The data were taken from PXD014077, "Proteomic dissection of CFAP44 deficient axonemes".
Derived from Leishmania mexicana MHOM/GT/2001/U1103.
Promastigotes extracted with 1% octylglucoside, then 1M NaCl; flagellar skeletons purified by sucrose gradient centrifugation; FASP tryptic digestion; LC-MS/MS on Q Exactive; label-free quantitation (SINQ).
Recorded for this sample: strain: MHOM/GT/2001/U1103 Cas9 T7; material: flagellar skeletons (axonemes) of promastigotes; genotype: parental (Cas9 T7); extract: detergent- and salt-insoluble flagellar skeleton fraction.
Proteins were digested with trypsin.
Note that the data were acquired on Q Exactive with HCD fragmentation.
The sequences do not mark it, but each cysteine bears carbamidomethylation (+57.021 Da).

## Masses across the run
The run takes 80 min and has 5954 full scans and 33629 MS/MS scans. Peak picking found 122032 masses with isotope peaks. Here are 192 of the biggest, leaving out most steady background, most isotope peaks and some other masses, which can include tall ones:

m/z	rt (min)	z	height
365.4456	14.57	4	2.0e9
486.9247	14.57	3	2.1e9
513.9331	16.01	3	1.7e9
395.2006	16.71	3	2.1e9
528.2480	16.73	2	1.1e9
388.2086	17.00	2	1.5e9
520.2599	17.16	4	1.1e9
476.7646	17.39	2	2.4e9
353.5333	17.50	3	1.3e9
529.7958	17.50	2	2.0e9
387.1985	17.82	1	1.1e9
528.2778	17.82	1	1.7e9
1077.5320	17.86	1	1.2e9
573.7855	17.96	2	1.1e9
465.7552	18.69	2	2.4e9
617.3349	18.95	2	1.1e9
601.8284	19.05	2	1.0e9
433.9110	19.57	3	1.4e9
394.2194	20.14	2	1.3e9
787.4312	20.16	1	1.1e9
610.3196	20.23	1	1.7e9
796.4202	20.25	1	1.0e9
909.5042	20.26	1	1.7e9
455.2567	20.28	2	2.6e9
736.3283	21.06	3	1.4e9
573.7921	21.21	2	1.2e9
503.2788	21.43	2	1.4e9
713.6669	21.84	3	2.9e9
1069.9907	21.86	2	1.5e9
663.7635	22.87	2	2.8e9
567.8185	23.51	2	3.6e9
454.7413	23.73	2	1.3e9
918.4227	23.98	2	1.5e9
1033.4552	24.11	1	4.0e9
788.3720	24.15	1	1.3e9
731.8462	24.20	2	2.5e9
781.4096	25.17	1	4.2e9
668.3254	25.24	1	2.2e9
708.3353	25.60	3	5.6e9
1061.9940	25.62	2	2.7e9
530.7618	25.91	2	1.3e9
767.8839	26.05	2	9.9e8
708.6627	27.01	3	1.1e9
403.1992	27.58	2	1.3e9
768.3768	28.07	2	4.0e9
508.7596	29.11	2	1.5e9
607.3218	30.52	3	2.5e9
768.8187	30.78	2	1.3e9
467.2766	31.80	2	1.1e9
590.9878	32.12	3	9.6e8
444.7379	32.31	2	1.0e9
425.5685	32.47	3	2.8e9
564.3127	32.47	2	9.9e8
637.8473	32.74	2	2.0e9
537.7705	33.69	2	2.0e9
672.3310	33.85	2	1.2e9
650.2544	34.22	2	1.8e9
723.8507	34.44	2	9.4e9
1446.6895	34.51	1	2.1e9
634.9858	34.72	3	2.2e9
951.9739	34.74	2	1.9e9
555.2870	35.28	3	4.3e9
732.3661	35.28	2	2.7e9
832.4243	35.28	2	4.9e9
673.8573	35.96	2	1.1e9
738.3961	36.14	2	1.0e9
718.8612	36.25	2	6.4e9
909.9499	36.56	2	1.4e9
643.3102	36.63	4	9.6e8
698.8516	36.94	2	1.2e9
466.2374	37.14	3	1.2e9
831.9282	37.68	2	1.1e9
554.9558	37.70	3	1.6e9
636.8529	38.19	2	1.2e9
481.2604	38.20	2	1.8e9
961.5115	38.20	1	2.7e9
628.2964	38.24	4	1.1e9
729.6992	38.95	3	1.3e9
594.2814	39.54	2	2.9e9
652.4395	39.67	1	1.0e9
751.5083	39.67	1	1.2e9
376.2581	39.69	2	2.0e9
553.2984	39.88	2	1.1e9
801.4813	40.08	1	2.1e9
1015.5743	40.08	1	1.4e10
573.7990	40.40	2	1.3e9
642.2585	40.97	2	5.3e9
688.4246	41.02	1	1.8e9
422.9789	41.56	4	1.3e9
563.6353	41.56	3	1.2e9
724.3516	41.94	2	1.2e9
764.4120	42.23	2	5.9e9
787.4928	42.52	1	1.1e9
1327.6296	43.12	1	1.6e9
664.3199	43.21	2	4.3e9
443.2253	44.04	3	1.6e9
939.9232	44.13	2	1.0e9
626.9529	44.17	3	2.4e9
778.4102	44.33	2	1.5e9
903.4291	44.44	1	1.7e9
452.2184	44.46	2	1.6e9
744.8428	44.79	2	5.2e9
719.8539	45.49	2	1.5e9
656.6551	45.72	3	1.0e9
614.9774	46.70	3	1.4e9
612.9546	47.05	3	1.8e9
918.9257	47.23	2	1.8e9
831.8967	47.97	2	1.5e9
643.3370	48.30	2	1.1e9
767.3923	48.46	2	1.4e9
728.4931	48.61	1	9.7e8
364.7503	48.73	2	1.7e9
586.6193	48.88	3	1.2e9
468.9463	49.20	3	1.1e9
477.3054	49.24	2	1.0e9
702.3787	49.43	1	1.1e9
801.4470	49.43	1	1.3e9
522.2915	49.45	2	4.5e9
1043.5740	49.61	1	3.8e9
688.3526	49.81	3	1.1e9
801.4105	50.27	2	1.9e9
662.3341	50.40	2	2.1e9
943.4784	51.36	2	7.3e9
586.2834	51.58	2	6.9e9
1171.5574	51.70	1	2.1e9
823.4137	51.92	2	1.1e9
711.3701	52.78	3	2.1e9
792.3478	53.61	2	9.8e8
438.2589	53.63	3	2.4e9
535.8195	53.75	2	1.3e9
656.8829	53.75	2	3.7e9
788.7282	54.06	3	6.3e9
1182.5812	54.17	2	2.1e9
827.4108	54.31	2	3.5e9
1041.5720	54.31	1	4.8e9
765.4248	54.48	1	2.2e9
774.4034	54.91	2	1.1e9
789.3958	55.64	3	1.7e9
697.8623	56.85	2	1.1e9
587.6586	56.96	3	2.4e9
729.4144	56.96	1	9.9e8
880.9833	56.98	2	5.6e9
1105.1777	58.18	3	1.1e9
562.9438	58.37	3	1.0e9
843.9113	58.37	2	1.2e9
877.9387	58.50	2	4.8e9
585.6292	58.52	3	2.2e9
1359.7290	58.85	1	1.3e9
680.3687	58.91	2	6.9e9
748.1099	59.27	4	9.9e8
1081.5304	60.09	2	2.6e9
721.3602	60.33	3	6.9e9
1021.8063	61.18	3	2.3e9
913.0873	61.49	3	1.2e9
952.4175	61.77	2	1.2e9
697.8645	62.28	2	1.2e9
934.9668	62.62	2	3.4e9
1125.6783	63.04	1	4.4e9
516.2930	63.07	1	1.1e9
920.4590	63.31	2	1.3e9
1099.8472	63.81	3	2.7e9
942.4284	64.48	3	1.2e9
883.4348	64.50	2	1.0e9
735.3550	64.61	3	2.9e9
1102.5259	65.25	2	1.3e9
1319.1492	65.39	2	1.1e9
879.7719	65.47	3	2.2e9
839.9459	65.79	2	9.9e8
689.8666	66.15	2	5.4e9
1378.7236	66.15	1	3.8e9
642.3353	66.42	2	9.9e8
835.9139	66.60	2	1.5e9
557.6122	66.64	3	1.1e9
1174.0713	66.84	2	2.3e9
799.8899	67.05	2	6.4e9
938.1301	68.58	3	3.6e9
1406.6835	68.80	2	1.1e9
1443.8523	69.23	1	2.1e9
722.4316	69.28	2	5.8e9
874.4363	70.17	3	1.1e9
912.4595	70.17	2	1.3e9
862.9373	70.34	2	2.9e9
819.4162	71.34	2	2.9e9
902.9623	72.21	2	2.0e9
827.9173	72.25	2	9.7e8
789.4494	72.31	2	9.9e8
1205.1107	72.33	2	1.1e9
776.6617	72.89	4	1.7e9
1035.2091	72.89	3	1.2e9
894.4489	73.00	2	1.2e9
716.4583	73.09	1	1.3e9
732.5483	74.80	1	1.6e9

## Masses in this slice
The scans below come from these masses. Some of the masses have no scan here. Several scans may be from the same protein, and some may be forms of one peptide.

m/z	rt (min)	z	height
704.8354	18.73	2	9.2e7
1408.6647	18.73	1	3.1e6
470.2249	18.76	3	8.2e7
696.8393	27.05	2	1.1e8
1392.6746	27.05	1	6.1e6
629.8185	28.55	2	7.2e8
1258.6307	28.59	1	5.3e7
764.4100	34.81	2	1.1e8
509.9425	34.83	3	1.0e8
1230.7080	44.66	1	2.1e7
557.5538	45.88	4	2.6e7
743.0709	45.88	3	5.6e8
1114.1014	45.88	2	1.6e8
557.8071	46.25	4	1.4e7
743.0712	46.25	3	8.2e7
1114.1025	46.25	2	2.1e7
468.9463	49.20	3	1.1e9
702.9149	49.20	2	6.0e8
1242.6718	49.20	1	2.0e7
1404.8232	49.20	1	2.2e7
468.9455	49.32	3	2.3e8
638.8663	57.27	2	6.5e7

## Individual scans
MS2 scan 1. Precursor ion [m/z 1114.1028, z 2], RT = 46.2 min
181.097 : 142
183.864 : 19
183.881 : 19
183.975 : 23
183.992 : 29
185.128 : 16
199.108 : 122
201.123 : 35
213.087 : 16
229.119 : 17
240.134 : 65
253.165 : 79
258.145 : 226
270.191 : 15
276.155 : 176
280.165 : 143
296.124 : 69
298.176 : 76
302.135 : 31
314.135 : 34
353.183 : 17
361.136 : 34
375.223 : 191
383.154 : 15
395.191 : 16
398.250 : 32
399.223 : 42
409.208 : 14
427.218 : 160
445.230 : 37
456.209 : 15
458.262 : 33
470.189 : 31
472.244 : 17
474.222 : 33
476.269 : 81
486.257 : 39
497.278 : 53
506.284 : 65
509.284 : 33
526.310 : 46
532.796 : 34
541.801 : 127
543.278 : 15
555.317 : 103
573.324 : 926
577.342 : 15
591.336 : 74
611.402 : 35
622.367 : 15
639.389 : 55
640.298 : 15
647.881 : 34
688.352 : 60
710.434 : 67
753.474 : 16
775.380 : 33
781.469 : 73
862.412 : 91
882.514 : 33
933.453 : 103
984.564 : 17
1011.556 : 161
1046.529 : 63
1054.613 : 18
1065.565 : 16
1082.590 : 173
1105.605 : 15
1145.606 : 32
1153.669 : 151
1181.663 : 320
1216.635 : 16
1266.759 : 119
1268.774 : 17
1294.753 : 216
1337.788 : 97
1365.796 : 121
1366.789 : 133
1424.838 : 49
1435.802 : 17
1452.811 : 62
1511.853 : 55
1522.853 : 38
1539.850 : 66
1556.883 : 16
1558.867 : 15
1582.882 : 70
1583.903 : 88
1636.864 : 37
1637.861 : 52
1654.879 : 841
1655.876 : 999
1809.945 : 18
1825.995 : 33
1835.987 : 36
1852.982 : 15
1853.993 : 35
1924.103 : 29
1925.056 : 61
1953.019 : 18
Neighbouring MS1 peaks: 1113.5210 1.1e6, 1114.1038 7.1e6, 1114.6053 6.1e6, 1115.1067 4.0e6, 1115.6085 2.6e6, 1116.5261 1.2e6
Candidate: LRQQLAATEAVIASSDPTVEK (confidence 99%)
Fragment ions:
276.155	y2
375.223	y3
476.269	y4
573.324	y5
688.352	y6
775.380	y7
862.412	y8
933.453	y9
1046.529	y10
1145.606	y11
1216.635	y12
270.191	b2
398.250	b3
526.310	b4
639.389	b5
710.434	b6
781.469	b7
882.514	b8
1011.556	b9
1082.590	b10
541.801	b10^2+
1181.663	b11
591.336	b11^2+
1294.753	b12
647.881	b12^2+
1365.796	b13
1452.811	b14
1539.850	b15
1654.879	b16
1852.982	b18
258.145	y2-H2O
458.262	y4-H2O
555.317	y5-H2O
253.165	b2-NH3
509.284	b4-NH3
622.367	b5-NH3
1065.565	b10-NH3
532.796	b10-H2O^2+
1435.802	b14-NH3
1636.864	b16-H2O
1637.861	b16-NH3
611.402	a5
753.474	a7
1153.669	a11
1266.759	a12
1337.788	a13
1511.853	a15
181.097	int. PT-H2O
185.128	int. LA
199.108	int. PT
201.123	int. TV
213.087	int. DP
229.119	int. VE
280.165	int. PTV-H2O
296.124	int. DPT-H2O
298.176	int. PTV
302.135	int. ATE
314.135	int. DPT
361.136	int. ASSD
427.218	int. PTVE
1366.789	b13 isotope
1655.876	b16 isotope

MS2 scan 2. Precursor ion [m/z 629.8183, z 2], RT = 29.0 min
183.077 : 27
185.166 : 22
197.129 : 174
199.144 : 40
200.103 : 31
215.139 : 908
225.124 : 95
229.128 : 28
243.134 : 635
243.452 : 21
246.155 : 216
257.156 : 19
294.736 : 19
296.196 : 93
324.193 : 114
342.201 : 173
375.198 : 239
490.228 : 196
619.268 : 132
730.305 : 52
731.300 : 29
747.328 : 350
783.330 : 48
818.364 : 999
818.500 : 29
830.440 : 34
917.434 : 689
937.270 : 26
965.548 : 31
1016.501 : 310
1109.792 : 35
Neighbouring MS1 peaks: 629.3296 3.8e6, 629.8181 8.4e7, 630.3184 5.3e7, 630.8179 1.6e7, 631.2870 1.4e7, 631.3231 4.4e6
Candidate: ELVVAQEDEAR (confidence 99%)
Fragment ions:
246.155	y2
375.198	y3
490.228	y4
619.268	y5
747.328	y6
818.364	y7
917.434	y8
1016.501	y9
243.134	b2
342.201	b3
229.128	y2-NH3
730.305	y6-NH3
225.124	b2-H2O
324.193	b3-H2O
215.139	a2
199.144	int. VV
200.103	int. AQ

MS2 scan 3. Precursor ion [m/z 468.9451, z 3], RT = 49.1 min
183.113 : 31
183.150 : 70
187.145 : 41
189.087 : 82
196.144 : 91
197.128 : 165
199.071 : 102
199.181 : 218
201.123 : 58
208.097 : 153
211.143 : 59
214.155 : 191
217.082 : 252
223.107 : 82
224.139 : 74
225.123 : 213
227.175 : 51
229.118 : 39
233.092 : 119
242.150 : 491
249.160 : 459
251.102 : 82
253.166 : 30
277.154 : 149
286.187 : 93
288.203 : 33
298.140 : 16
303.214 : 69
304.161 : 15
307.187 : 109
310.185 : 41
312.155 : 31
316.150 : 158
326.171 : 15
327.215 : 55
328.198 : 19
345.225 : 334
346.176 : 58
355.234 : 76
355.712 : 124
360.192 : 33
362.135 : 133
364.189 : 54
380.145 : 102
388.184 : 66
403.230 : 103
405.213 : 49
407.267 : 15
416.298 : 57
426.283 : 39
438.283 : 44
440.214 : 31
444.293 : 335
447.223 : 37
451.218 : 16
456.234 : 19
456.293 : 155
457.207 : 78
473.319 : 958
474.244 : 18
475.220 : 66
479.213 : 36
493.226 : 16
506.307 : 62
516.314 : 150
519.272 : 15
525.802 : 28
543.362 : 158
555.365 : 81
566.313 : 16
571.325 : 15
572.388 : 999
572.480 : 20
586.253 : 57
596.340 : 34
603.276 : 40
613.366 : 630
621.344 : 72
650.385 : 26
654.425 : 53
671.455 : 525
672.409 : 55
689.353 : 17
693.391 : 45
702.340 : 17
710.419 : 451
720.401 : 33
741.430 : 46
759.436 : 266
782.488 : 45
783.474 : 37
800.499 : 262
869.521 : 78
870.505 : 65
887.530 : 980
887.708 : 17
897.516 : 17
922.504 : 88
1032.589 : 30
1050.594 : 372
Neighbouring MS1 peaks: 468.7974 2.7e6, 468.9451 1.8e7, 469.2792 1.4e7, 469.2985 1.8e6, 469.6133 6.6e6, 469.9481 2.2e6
Candidate: LQLYSEVVGLRK (confidence 99%)
Fragment ions:
303.214	y2
416.298	y3
473.319	y4
572.388	y5
671.455	y6
800.499	y7
887.530	y8
1050.594	y9
525.802	y9^2+
242.150	b2
355.234	b3
286.187	y2-NH3
456.293	y4-NH3
555.365	y5-NH3
654.425	y6-NH3
782.488	y7-H2O
783.474	y7-NH3
869.521	y8-H2O
870.505	y8-NH3
1032.589	y9-H2O
224.139	b2-H2O
225.123	b2-NH3
621.344	b11-NH3^2+
214.155	a2
189.087	int. SE-CO
199.071	int. SE-H2O
201.123	int. EV-CO
217.082	int. SE
223.107	int. YS-CO
229.118	int. EV
233.092	int. YS-H2O
249.160	int. LY-CO
251.102	int. YS
277.154	int. LY
298.140	int. SEV-H2O
316.150	int. SEV
327.215	int. GLR
346.176	int. LYS-H2O
362.135	int. YSE-H2O
364.189	int. LYS
380.145	int. YSE
405.213	int. QLY
426.283	int. VGLR
479.213	int. YSEV
493.226	int. LYSE

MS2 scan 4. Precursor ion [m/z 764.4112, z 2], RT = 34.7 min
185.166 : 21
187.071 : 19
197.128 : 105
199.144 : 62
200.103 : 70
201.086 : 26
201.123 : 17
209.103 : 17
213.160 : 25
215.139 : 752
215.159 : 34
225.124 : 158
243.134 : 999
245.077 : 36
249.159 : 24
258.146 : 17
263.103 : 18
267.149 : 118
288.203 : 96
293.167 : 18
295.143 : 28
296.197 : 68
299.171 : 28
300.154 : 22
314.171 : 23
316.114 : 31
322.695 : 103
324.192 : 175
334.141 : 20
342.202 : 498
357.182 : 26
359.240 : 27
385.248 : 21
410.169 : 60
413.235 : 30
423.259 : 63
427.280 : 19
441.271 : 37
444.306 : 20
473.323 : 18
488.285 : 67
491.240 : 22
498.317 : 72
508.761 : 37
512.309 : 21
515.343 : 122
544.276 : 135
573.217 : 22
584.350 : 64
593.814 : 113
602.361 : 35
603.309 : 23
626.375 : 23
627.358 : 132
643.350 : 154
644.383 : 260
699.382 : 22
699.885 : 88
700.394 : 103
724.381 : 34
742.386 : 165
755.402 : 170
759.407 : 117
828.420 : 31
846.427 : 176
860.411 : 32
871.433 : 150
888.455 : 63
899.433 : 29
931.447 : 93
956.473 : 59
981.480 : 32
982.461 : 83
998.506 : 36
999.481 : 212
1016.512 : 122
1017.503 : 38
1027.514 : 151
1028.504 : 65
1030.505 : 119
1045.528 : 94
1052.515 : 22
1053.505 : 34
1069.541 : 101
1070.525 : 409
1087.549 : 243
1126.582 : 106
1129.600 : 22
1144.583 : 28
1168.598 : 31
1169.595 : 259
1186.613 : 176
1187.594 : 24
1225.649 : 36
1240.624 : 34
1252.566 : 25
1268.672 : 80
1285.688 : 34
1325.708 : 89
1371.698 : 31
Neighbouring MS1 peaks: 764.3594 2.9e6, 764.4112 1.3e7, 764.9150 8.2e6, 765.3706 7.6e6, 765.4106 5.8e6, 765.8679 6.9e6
Relative to scan 2, this peptide measures about 269.19 Da heavier. Shared peaks include that scan's b2 and b3. Moved by the same mass: scan 2's y2 to 515.343 (y4 here), y3 to 644.383 (y5 here), y4 to 759.407 (y6 here), y5 to 888.455 (y7 here), y6 to 1016.512 (y8 here).
Candidate: ELVVAQEDEARLR (confidence 99%)
Fragment ions:
288.203	y2
444.306	y3
515.343	y4
644.383	y5
759.407	y6
888.455	y7
1016.512	y8
508.761	y8^2+
1087.549	y9
544.276	y9^2+
1186.613	y10
593.814	y10^2+
1285.688	y11
643.350	y11^2+
699.885	y12^2+
243.134	b2
342.202	b3
441.271	b4
512.309	b5
1240.624	b11
427.280	y3-NH3
498.317	y4-NH3
626.375	y5-H2O
627.358	y5-NH3
742.386	y6-NH3
871.433	y7-NH3
998.506	y8-H2O
999.481	y8-NH3
1069.541	y9-H2O
1070.525	y9-NH3
1168.598	y10-H2O
1169.595	y10-NH3
1268.672	y11-NH3
225.124	b2-H2O
324.192	b3-H2O
423.259	b4-H2O
215.139	a2
755.402	precursor-H2O^2+
185.166	int. LV-CO
199.144	int. VV
200.103	int. AQ
201.086	int. EA
213.160	int. LV
245.077	int. ED
299.171	int. VAQ
316.114	int. DEA

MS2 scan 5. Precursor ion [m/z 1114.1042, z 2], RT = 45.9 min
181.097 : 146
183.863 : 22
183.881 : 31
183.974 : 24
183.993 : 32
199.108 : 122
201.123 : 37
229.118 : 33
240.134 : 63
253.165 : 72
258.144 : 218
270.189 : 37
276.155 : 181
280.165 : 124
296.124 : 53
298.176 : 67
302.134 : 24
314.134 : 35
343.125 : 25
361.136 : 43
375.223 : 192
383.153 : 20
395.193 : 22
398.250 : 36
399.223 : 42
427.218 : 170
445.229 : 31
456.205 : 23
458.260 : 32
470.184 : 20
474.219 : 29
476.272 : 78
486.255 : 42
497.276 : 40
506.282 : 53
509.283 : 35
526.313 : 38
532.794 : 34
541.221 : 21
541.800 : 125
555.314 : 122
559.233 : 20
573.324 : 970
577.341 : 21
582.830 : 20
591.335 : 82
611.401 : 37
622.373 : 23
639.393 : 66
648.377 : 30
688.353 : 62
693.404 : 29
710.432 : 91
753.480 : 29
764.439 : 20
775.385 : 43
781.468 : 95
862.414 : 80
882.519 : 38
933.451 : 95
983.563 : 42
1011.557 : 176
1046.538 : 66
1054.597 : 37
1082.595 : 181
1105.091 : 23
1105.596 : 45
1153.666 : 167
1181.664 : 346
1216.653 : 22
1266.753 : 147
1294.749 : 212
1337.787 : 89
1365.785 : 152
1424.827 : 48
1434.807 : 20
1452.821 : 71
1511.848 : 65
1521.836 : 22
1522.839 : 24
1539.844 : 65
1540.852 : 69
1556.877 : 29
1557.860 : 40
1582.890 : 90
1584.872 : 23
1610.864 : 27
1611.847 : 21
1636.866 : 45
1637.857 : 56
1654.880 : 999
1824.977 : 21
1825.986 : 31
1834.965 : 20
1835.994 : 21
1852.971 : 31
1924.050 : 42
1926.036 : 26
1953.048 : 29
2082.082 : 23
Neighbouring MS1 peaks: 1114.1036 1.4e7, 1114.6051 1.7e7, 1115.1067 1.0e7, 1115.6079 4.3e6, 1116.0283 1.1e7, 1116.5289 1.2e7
Same precursor as scan 1 and at about the same time. The peaks in common include that scan's y4, y5, y6, y7, y8, y9, y10 and y12.
Candidate: LRQQLAATEAVIASSDPTVEK (confidence 99%)
Fragment ions:
276.155	y2
375.223	y3
476.272	y4
573.324	y5
688.353	y6
775.385	y7
862.414	y8
933.451	y9
1046.538	y10
1216.653	y12
270.189	b2
398.250	b3
526.313	b4
639.393	b5
710.432	b6
781.468	b7
882.519	b8
1011.557	b9
1082.595	b10
541.800	b10^2+
1181.664	b11
591.335	b11^2+
1294.749	b12
1365.785	b13
1452.821	b14
1539.844	b15
1654.880	b16
1852.971	b18
258.144	y2-H2O
458.260	y4-H2O
555.314	y5-H2O
253.165	b2-NH3
509.283	b4-NH3
622.373	b5-NH3
693.404	b6-NH3
764.439	b7-NH3
532.794	b10-H2O^2+
1434.807	b14-H2O
1521.836	b15-H2O
1636.866	b16-H2O
1637.857	b16-NH3
1834.965	b18-H2O
611.401	a5
983.563	a9
1054.597	a10
1153.666	a11
1266.753	a12
1337.787	a13
1424.827	a14
1511.848	a15
1824.977	a18
1105.091	precursor-H2O^2+
1105.596	precursor-NH3^2+
181.097	int. PT-H2O
199.108	int. PT
201.123	int. TV
229.118	int. VE
280.165	int. PTV-H2O
296.124	int. DPT-H2O
298.176	int. PTV
302.134	int. ATE
314.134	int. DPT
361.136	int. ASSD
427.218	int. PTVE
1522.839	b15-H2O isotope
1540.852	b15 isotope
1825.986	a18 isotope

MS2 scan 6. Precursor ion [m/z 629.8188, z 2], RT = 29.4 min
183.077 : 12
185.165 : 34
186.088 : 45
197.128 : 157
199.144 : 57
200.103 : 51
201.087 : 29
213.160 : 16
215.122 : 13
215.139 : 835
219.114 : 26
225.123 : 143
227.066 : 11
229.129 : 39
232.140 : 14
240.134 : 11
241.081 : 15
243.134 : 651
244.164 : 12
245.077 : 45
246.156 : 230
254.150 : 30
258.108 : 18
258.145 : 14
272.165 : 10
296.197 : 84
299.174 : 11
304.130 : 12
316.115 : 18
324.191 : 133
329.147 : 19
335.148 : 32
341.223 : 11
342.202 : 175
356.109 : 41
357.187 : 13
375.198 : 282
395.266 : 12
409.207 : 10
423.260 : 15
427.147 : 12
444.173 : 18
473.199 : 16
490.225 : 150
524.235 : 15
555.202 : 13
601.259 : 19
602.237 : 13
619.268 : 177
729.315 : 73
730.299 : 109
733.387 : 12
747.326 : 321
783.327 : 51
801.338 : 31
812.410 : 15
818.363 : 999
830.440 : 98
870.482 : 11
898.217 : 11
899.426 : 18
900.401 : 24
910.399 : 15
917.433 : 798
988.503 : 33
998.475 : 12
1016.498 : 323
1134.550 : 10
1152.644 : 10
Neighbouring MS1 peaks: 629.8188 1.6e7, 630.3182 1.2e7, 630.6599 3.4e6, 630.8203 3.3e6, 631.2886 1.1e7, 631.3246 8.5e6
Same precursor as scan 2 and at about the same time. The peaks in common include that scan's y2, y3, y4, y5, y6, y7, y8 and y9.
Candidate: ELVVAQEDEAR (confidence 99%)
Fragment ions:
246.156	y2
375.198	y3
490.225	y4
619.268	y5
747.326	y6
818.363	y7
917.433	y8
1016.498	y9
243.134	b2
342.202	b3
229.129	y2-NH3
357.187	y3-H2O
473.199	y4-NH3
601.259	y5-H2O
602.237	y5-NH3
729.315	y6-H2O
730.299	y6-NH3
801.338	y7-NH3
899.426	y8-H2O
900.401	y8-NH3
225.123	b2-H2O
324.191	b3-H2O
423.260	b4-H2O
215.139	a2
183.077	int. EA-H2O
185.165	int. LV-CO
199.144	int. VV
200.103	int. AQ
201.087	int. EA
213.160	int. LV
227.066	int. ED-H2O
245.077	int. ED
258.108	int. QE
299.174	int. VAQ
316.115	int. DEA
329.147	int. AQE
444.173	int. AQED

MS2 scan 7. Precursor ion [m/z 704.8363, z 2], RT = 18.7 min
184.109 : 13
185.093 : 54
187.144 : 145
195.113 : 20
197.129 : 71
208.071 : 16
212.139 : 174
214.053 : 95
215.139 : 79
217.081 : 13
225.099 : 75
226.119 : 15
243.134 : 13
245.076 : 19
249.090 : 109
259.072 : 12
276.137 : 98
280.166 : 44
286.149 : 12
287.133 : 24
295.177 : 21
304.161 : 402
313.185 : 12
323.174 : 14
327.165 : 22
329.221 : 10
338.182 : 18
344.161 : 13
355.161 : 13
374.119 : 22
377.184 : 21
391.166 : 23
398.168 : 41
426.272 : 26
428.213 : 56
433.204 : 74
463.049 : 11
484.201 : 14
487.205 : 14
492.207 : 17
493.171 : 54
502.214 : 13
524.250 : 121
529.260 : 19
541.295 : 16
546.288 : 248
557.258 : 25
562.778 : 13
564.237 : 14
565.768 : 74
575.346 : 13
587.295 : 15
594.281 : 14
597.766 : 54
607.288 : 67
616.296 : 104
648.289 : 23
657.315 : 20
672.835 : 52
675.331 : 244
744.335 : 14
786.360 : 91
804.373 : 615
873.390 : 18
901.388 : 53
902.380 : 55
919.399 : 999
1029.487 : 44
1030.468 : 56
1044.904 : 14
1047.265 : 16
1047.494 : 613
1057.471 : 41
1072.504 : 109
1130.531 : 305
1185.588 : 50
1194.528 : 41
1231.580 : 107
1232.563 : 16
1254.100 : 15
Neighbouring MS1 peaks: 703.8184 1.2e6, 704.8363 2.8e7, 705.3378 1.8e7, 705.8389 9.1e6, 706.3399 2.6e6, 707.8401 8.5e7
Candidate: ITM[+15.9949]KDEELEER (confidence 99%)
Fragment ions:
304.161	y2
433.204	y3
546.288	y4
675.331	y5
804.373	y6
919.399	y7
1047.494	y8
524.250	y8^2+
1194.528	y9
597.766	y9^2+
648.289	y10^2+
215.139	b2
286.149	y2-H2O
287.133	y2-NH3
529.260	y4-NH3
657.315	y5-H2O
786.360	y6-H2O
901.388	y7-H2O
902.380	y7-NH3
1029.487	y8-H2O
1030.468	y8-NH3
1130.531	y9-CH4SO
565.768	y9-CH4SO^2+
1231.580	y10-CH4SO
616.296	y10-CH4SO^2+
197.129	b2-H2O
344.161	b3-H2O
426.272	b4-CH4SO
541.295	b5-CH4SO
187.144	a2
672.835	precursor-CH4SO^2+
217.081	int. DE-CO
243.134	int. EL
245.076	int. DE
249.090	int. TM[+15.9949]
276.137	int. M[+15.9949]K
374.119	int. DEE
377.184	int. TM[+15.9949]K
391.166	int. M[+15.9949]KD
487.205	int. DEEL
502.214	int. KDEE

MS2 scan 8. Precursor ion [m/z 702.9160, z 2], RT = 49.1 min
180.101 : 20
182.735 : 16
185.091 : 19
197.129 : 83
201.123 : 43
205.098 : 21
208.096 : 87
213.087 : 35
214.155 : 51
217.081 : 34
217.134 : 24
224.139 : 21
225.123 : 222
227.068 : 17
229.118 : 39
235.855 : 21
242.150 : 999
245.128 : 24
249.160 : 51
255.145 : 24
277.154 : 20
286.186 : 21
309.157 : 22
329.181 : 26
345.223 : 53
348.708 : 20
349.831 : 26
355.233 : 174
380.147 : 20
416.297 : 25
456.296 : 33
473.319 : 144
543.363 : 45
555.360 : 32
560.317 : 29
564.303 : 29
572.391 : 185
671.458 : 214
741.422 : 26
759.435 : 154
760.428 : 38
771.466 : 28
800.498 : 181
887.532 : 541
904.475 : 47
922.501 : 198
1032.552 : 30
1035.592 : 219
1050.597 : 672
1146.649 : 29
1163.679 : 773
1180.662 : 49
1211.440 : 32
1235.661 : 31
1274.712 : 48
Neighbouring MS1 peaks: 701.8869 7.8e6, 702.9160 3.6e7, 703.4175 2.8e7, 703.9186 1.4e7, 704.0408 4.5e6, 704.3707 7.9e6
Same neutral mass as scan 3, in a different charge state and at about the same time. Recurring here: that scan's b3, y3, y4, y5, y6, y7, y8 and y9.
Candidate: LQLYSEVVGLRK (confidence 99%)
Fragment ions:
416.297	y3
473.319	y4
572.391	y5
671.458	y6
800.498	y7
887.532	y8
1050.597	y9
1163.679	y10
242.150	b2
355.233	b3
286.186	y2-NH3
456.296	y4-NH3
555.360	y5-NH3
1146.649	y10-NH3
1274.712	y11-NH3
224.139	b2-H2O
225.123	b2-NH3
214.155	a2
201.123	int. EV-CO
217.081	int. SE
229.118	int. EV
249.160	int. LY-CO
277.154	int. LY
380.147	int. YSE

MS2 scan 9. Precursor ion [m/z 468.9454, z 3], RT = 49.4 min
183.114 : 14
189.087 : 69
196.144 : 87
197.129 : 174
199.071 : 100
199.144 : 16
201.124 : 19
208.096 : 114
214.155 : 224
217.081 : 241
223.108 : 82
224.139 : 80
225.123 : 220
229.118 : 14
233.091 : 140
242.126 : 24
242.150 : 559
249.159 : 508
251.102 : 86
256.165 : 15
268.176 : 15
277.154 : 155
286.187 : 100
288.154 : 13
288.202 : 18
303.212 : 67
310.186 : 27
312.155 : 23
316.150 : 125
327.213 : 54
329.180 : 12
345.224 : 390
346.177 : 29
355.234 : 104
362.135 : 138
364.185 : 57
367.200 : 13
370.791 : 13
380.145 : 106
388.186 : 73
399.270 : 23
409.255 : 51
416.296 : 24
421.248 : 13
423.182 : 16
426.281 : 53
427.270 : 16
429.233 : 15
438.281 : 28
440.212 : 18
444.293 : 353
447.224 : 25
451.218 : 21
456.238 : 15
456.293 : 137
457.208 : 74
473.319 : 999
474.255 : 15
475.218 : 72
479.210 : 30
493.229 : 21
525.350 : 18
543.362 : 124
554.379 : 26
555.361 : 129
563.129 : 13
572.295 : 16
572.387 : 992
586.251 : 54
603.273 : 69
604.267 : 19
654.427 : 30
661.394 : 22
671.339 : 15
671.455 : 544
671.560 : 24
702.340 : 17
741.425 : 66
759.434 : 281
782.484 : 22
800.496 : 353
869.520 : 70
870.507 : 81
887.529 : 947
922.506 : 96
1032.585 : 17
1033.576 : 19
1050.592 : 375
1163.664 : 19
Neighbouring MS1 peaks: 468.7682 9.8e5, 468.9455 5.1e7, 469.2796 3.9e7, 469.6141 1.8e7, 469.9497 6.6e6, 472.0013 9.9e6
Same precursor as scan 3 and at about the same time. The peaks in common include that scan's y2, y3, y4, y5, y6, y7, y8 and y9.
Candidate: LQLYSEVVGLRK (confidence 99%)
Fragment ions:
303.212	y2
416.296	y3
473.319	y4
572.387	y5
671.455	y6
800.496	y7
887.529	y8
1050.592	y9
242.150	b2
355.234	b3
286.187	y2-NH3
399.270	y3-NH3
456.293	y4-NH3
555.361	y5-NH3
654.427	y6-NH3
782.484	y7-H2O
869.520	y8-H2O
870.507	y8-NH3
1032.585	y9-H2O
224.139	b2-H2O
225.123	b2-NH3
214.155	a2
189.087	int. SE-CO
199.071	int. SE-H2O
199.144	int. VV
201.124	int. EV-CO
217.081	int. SE
223.108	int. YS-CO
229.118	int. EV
233.091	int. YS-H2O
249.159	int. LY-CO
251.102	int. YS
256.165	int. VVG
277.154	int. LY
316.150	int. SEV
327.213	int. GLR
346.177	int. LYS-H2O
362.135	int. YSE-H2O
364.185	int. LYS
380.145	int. YSE
426.281	int. VGLR
479.210	int. YSEV
493.229	int. LYSE

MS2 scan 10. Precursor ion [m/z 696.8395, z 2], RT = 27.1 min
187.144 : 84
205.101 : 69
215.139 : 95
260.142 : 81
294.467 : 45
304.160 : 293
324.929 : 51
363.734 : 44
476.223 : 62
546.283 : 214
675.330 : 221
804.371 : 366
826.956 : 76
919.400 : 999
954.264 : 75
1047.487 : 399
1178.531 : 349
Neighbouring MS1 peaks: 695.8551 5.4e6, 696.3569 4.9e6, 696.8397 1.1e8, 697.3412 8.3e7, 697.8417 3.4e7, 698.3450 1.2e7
Relative to scan 7, the neutral mass is about 15.99 Da lighter. Shared peaks include scan 7's b2, y2, y4, y5, y6, y7 and y8. Shifted by that mass: scan 7's y9 to 1178.531.
Candidate: ITMKDEELEER (confidence 99%)
Fragment ions:
304.160	y2
546.283	y4
675.330	y5
804.371	y6
919.400	y7
1047.487	y8
1178.531	y9
215.139	b2
187.144	a2
260.142	int. MK

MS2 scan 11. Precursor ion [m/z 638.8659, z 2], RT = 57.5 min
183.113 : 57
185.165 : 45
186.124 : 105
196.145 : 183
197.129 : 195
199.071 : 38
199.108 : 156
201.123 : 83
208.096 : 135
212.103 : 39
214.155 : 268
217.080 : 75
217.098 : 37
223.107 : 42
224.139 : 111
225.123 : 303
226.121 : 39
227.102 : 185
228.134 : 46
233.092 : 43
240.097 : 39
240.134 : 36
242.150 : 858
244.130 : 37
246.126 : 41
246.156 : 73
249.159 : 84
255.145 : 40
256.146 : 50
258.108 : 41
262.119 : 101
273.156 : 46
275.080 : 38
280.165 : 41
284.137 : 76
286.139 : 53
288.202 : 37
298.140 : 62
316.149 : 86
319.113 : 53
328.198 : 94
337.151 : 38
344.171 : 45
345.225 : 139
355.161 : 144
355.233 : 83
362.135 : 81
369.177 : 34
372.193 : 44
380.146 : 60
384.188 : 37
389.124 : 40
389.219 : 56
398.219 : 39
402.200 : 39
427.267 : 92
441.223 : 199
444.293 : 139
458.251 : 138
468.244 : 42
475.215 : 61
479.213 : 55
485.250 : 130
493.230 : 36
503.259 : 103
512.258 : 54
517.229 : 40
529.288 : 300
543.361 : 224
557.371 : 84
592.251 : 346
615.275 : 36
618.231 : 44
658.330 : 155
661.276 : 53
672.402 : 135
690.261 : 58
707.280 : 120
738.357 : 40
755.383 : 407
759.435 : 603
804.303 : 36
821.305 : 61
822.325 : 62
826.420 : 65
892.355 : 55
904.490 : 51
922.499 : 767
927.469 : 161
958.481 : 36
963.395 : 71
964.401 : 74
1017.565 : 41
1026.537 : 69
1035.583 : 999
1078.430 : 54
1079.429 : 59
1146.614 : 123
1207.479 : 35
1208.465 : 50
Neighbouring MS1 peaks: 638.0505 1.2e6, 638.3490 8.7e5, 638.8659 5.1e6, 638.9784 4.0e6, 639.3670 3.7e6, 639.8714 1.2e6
Against scan 3, the neutral mass is about 128.10 Da lighter. Shared peaks include that scan's b2 and b3. Shifted by that mass: that scan's y3 to 288.202 (y2 here), y4 to 345.225 (y3 here), y5 to 444.293 (y4 here), y6 to 543.361 (y5 here), y7 to 672.402 (y6 here).
Candidate: LQLYSEVVGLR (confidence 99%)
Fragment ions:
288.202	y2
345.225	y3
444.293	y4
543.361	y5
672.402	y6
759.435	y7
922.499	y8
1035.583	y9
242.150	b2
355.233	b3
328.198	y3-NH3
427.267	y4-NH3
904.490	y8-H2O
1017.565	y9-H2O
1146.614	y10-NH3
224.139	b2-H2O
225.123	b2-NH3
214.155	a2
199.071	int. SE-H2O
217.080	int. SE
298.140	int. SEV-H2O
316.149	int. SEV
362.135	int. YSE-H2O
380.146	int. YSE
479.213	int. YSEV
493.230	int. LYSE
Another precursor seems to contribute: DGLTNNCIVTAPEAPWR [z=3] - b3 286.139, y3 458.251, y4 529.288, b6 615.275, y5 658.330, y6 755.383, y7 826.420, y8 927.469, y9 1026.537

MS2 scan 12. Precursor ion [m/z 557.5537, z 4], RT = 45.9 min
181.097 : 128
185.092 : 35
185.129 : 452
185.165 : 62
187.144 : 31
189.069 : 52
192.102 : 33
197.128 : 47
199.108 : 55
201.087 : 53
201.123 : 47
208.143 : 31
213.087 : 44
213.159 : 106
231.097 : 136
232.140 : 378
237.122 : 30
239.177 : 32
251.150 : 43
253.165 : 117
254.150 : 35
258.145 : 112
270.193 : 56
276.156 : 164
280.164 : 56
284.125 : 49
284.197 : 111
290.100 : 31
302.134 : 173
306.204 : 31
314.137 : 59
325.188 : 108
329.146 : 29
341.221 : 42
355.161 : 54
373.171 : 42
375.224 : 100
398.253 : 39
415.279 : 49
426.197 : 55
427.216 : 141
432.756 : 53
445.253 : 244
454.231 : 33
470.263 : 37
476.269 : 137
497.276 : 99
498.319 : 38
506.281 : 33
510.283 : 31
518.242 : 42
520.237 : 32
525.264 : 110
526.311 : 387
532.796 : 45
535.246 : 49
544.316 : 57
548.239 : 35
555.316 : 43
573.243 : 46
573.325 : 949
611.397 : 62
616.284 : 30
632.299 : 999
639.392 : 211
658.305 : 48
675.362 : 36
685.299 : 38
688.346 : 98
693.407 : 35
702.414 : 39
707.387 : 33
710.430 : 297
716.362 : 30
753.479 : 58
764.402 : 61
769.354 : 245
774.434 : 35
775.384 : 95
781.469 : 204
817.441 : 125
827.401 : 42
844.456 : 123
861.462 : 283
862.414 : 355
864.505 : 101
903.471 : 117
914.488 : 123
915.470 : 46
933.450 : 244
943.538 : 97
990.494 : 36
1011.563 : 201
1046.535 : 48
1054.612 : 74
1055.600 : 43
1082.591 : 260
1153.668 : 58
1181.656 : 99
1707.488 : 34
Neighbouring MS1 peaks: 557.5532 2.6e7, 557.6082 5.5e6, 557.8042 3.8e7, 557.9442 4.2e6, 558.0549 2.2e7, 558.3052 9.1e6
The same neutral mass as scan 1, in a different charge state and at about the same time. Recurring here: that scan's y3, y4, y5, y6, y7, y8, y9 and y10.
Candidate: LRQQLAATEAVIASSDPTVEK (confidence 99%)
Fragment ions:
276.156	y2
375.224	y3
476.269	y4
573.325	y5
688.346	y6
775.384	y7
862.414	y8
933.450	y9
1046.535	y10
915.470	y18^2+
270.193	b2
398.253	b3
526.311	b4
639.392	b5
710.430	b6
781.469	b7
1011.563	b9
506.281	b9^2+
1082.591	b10
1181.656	b11
258.145	y2-H2O
555.316	y5-H2O
253.165	b2-NH3
693.407	b6-NH3
864.505	b8-H2O
432.756	b8-H2O^2+
497.276	b9-H2O^2+
532.796	b10-H2O^2+
611.397	a5
1153.668	a11
181.097	int. PT-H2O
185.092	int. DP-CO
185.129	int. LA
185.165	int. VI-CO
199.108	int. PT
201.087	int. EA
201.123	int. TV
213.087	int. DP
213.159	int. VI
231.097	int. TE
284.125	int. ATE-H2O
284.197	int. AVI
290.100	int. SSD
302.134	int. ATE
373.171	int. AATE
427.216	int. PTVE
Another precursor seems to contribute: GMVPVQAEPGYVGVNR [z=3] - b2 189.069, y4 445.253, y5 544.316, y6 707.387, y7 764.402, y8 861.462, y9 990.494

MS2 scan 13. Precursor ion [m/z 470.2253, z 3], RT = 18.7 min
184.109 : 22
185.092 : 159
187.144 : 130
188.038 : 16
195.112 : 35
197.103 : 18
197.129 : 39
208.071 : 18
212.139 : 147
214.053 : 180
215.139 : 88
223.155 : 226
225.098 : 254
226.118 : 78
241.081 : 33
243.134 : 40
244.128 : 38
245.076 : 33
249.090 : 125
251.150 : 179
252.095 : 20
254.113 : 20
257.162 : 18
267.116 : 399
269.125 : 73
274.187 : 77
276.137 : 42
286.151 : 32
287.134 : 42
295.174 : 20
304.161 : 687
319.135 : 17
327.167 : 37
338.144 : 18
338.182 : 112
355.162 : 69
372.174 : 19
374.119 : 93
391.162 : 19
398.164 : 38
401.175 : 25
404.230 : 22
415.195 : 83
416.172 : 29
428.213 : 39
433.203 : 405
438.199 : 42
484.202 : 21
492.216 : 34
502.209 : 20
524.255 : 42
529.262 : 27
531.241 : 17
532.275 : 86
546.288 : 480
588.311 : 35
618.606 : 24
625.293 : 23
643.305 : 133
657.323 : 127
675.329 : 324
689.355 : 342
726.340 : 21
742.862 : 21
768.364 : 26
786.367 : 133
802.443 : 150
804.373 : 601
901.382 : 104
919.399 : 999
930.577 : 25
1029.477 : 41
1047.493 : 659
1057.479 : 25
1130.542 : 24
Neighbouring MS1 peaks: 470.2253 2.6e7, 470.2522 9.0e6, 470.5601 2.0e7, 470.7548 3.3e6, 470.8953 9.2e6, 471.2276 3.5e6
Same neutral mass as scan 7, at another charge and at about the same time. The peaks in common include that scan's y2, y3, y4, y5, y6, y7, y8 and y8^2+.
Candidate: ITM[+15.9949]KDEELEER (confidence 99%)
Fragment ions:
304.161	y2
433.203	y3
546.288	y4
675.329	y5
804.373	y6
919.399	y7
1047.493	y8
524.255	y8^2+
215.139	b2
286.151	y2-H2O
287.134	y2-NH3
415.195	y3-H2O
416.172	y3-NH3
529.262	y4-NH3
657.323	y5-H2O
786.367	y6-H2O
901.382	y7-H2O
1029.477	y8-H2O
197.129	b2-H2O
187.144	a2
243.134	int. EL
244.128	int. KD
245.076	int. DE
249.090	int. TM[+15.9949]
276.137	int. M[+15.9949]K
372.174	int. EEL
374.119	int. DEE
391.162	int. M[+15.9949]KD

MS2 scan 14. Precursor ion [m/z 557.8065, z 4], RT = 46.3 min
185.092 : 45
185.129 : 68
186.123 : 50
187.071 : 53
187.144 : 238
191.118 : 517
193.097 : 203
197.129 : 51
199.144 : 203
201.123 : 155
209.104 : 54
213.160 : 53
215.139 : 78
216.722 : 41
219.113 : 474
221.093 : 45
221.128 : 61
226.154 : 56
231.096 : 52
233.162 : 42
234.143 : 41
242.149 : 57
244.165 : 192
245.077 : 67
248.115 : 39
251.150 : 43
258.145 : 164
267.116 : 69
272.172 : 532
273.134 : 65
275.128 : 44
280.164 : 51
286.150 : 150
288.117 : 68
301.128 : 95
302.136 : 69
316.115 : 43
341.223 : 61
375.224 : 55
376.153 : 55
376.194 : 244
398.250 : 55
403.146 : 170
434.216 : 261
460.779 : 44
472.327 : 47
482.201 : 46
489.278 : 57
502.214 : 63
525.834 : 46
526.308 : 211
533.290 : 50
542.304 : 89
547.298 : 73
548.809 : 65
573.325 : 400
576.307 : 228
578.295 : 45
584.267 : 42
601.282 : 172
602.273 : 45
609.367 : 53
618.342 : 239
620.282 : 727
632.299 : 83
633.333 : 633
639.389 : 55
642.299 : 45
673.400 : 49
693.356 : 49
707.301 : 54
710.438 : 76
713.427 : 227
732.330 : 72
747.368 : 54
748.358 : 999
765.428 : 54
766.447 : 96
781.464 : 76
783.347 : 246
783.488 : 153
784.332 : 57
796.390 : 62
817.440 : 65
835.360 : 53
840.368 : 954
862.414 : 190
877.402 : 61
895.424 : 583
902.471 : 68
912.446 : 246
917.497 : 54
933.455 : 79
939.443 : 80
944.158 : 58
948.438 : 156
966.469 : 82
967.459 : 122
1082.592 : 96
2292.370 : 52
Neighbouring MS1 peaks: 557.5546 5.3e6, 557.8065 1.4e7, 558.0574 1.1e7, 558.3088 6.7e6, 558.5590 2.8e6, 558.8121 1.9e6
Candidate: LRQQLAATEAVIASSDPTVEK selected as M+1 (confidence 90%)
Fragment ions:
375.224	y3
573.325	y5
862.414	y8
933.455	y9
398.250	b3
526.308	b4
639.389	b5
710.438	b6
781.464	b7
1082.592	b10
258.145	y2-H2O
191.118	b3-NH3^2+
533.290	b10-NH3^2+

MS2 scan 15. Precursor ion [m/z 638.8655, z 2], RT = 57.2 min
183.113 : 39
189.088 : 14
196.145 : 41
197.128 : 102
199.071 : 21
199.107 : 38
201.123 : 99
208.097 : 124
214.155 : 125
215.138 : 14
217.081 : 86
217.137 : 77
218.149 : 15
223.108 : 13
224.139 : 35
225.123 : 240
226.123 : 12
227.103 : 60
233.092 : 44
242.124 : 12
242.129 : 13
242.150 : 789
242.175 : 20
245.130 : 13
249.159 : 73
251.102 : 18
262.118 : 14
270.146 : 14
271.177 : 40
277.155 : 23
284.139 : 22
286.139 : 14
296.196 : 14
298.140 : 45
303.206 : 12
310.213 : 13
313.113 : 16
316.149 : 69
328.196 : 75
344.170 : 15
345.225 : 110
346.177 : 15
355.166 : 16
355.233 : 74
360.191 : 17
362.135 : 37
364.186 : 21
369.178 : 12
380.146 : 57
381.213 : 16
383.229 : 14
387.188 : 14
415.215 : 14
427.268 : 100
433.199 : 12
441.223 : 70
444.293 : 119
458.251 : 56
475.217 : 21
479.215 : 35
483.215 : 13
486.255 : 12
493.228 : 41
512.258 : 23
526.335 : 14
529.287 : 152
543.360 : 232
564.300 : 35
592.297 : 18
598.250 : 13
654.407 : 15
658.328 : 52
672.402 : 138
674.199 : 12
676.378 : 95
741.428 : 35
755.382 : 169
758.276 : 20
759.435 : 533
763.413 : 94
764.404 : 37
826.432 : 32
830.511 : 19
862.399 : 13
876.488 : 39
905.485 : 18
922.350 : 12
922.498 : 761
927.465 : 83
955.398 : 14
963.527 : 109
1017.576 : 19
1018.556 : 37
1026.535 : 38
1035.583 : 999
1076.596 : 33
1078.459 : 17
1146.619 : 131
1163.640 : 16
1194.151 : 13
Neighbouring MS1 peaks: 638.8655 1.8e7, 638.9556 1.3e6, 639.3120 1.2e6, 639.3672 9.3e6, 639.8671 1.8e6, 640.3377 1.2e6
Same precursor as scan 11 and at about the same time. Shared peaks include that scan's b3, y3, y4, y5, y6, y7, y8 and y9.
Candidate: LQLYSEVVGLR (confidence 99%)
Fragment ions:
345.225	y3
444.293	y4
543.360	y5
672.402	y6
759.435	y7
922.498	y8
1035.583	y9
1163.640	y10
242.150	b2
355.233	b3
271.177	y2-NH3
328.196	y3-NH3
427.268	y4-NH3
526.335	y5-NH3
741.428	y7-H2O
1017.576	y9-H2O
1018.556	y9-NH3
1146.619	y10-NH3
224.139	b2-H2O
225.123	b2-NH3
214.155	a2
189.088	int. SE-CO
199.071	int. SE-H2O
217.081	int. SE
223.108	int. YS-CO
233.092	int. YS-H2O
249.159	int. LY-CO
251.102	int. YS
277.155	int. LY
298.140	int. SEV-H2O
316.149	int. SEV
346.177	int. LYS-H2O
362.135	int. YSE-H2O
364.186	int. LYS
380.146	int. YSE
415.215	int. SEVV
479.215	int. YSEV
493.228	int. LYSE
Another precursor seems to contribute: DGLTNNCIVTAPEAPWR [z=3] - b3 286.139, b4 387.188, y3 458.251, y4 529.287, y5 658.328, y6 755.382, y8 927.465, y9 1026.535

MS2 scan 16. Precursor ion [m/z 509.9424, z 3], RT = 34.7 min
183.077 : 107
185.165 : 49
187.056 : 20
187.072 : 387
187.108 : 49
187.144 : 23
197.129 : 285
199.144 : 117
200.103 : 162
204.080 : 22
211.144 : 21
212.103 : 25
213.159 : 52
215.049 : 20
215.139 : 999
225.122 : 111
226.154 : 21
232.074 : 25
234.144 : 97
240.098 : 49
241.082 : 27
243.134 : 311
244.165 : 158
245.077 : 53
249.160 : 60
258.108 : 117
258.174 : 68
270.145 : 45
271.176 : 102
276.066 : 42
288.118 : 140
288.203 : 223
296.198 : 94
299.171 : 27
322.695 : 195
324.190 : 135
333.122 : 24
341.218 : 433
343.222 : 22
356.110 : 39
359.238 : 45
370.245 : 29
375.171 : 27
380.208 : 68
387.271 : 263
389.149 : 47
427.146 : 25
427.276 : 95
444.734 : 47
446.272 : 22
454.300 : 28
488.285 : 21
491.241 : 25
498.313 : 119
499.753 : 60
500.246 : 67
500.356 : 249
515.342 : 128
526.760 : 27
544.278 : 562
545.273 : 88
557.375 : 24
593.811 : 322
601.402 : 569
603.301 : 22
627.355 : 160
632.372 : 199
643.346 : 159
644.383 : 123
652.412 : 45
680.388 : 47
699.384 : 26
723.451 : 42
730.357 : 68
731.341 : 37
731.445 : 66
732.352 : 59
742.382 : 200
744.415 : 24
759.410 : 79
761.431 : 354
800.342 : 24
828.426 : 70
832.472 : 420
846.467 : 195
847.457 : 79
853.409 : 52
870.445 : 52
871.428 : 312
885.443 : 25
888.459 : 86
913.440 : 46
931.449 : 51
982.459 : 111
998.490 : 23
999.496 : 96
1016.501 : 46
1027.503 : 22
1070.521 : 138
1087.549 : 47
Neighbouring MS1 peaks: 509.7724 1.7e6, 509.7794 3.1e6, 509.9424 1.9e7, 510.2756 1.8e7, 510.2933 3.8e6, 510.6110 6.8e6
Same neutral mass as scan 4, in a different charge state and at about the same time. The peaks in common include that scan's y4, y5, y6, y7, y9, y9^2+, y10^2+ and y11^2+.
Candidate: ELVVAQEDEARLR (confidence 99%)
Fragment ions:
288.203	y2
515.342	y4
258.174	y4^2+
644.383	y5
322.695	y5^2+
759.410	y6
380.208	y6^2+
888.459	y7
444.734	y7^2+
1087.549	y9
544.278	y9^2+
593.811	y10^2+
643.346	y11^2+
243.134	b2
271.176	y2-NH3
427.276	y3-NH3
498.313	y4-NH3
627.355	y5-NH3
742.382	y6-NH3
870.445	y7-H2O
871.428	y7-NH3
499.753	y8-H2O^2+
500.246	y8-NH3^2+
1070.521	y9-NH3
225.122	b2-H2O
324.190	b3-H2O
215.139	a2
185.165	int. LV-CO
199.144	int. VV
200.103	int. AQ
213.159	int. LV
240.098	int. QE-H2O
245.077	int. ED
258.108	int. QE
299.171	int. VAQ

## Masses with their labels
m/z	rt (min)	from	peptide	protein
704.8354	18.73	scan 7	ITM[+15.9949]KDEELEER	Uncharacterized protein (E9AVQ7)
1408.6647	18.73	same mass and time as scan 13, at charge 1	ITM[+15.9949]KDEELEER	Uncharacterized protein (E9AVQ7)
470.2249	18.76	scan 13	ITM[+15.9949]KDEELEER	Uncharacterized protein (E9AVQ7)
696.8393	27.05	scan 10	ITMKDEELEER	Uncharacterized protein (E9AVQ7)
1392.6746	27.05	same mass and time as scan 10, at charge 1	ITMKDEELEER	Uncharacterized protein (E9AVQ7)
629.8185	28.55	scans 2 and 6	ELVVAQEDEAR	Uncharacterized protein (E9AVQ7)
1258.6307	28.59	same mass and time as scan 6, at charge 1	ELVVAQEDEAR	Uncharacterized protein (E9AVQ7)
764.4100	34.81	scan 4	ELVVAQEDEARLR	Uncharacterized protein (E9AVQ7)
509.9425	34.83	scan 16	ELVVAQEDEARLR	Uncharacterized protein (E9AVQ7)
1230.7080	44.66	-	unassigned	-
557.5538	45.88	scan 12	LRQQLAATEAVIASSDPTVEK	Uncharacterized protein (E9AVQ7)
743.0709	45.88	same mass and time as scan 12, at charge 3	LRQQLAATEAVIASSDPTVEK	Uncharacterized protein (E9AVQ7)
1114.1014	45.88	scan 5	LRQQLAATEAVIASSDPTVEK	Uncharacterized protein (E9AVQ7)
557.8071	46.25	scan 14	LRQQLAATEAVIASSDPTVEK selected as M+1	Uncharacterized protein (E9AVQ7)
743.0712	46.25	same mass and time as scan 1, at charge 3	LRQQLAATEAVIASSDPTVEK	Uncharacterized protein (E9AVQ7)
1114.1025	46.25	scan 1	LRQQLAATEAVIASSDPTVEK	Uncharacterized protein (E9AVQ7)
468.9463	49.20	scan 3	LQLYSEVVGLRK	Uncharacterized protein (E9AVQ7)
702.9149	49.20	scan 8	LQLYSEVVGLRK	Uncharacterized protein (E9AVQ7)
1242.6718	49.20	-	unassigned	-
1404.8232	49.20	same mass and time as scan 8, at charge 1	LQLYSEVVGLRK	Uncharacterized protein (E9AVQ7)
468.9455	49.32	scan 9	LQLYSEVVGLRK	Uncharacterized protein (E9AVQ7)
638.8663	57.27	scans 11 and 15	LQLYSEVVGLR	Uncharacterized protein (E9AVQ7)

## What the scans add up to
- Scans 1, 2, 3, 4, 5, 6, 7, 8, 9, 10, 11, 12, 13, 14, 15 and 16: 6 peptides of Uncharacterized protein (LMXM_22_0730, E9AVQ7). These scans cover residues 128-182 of its 416 residues.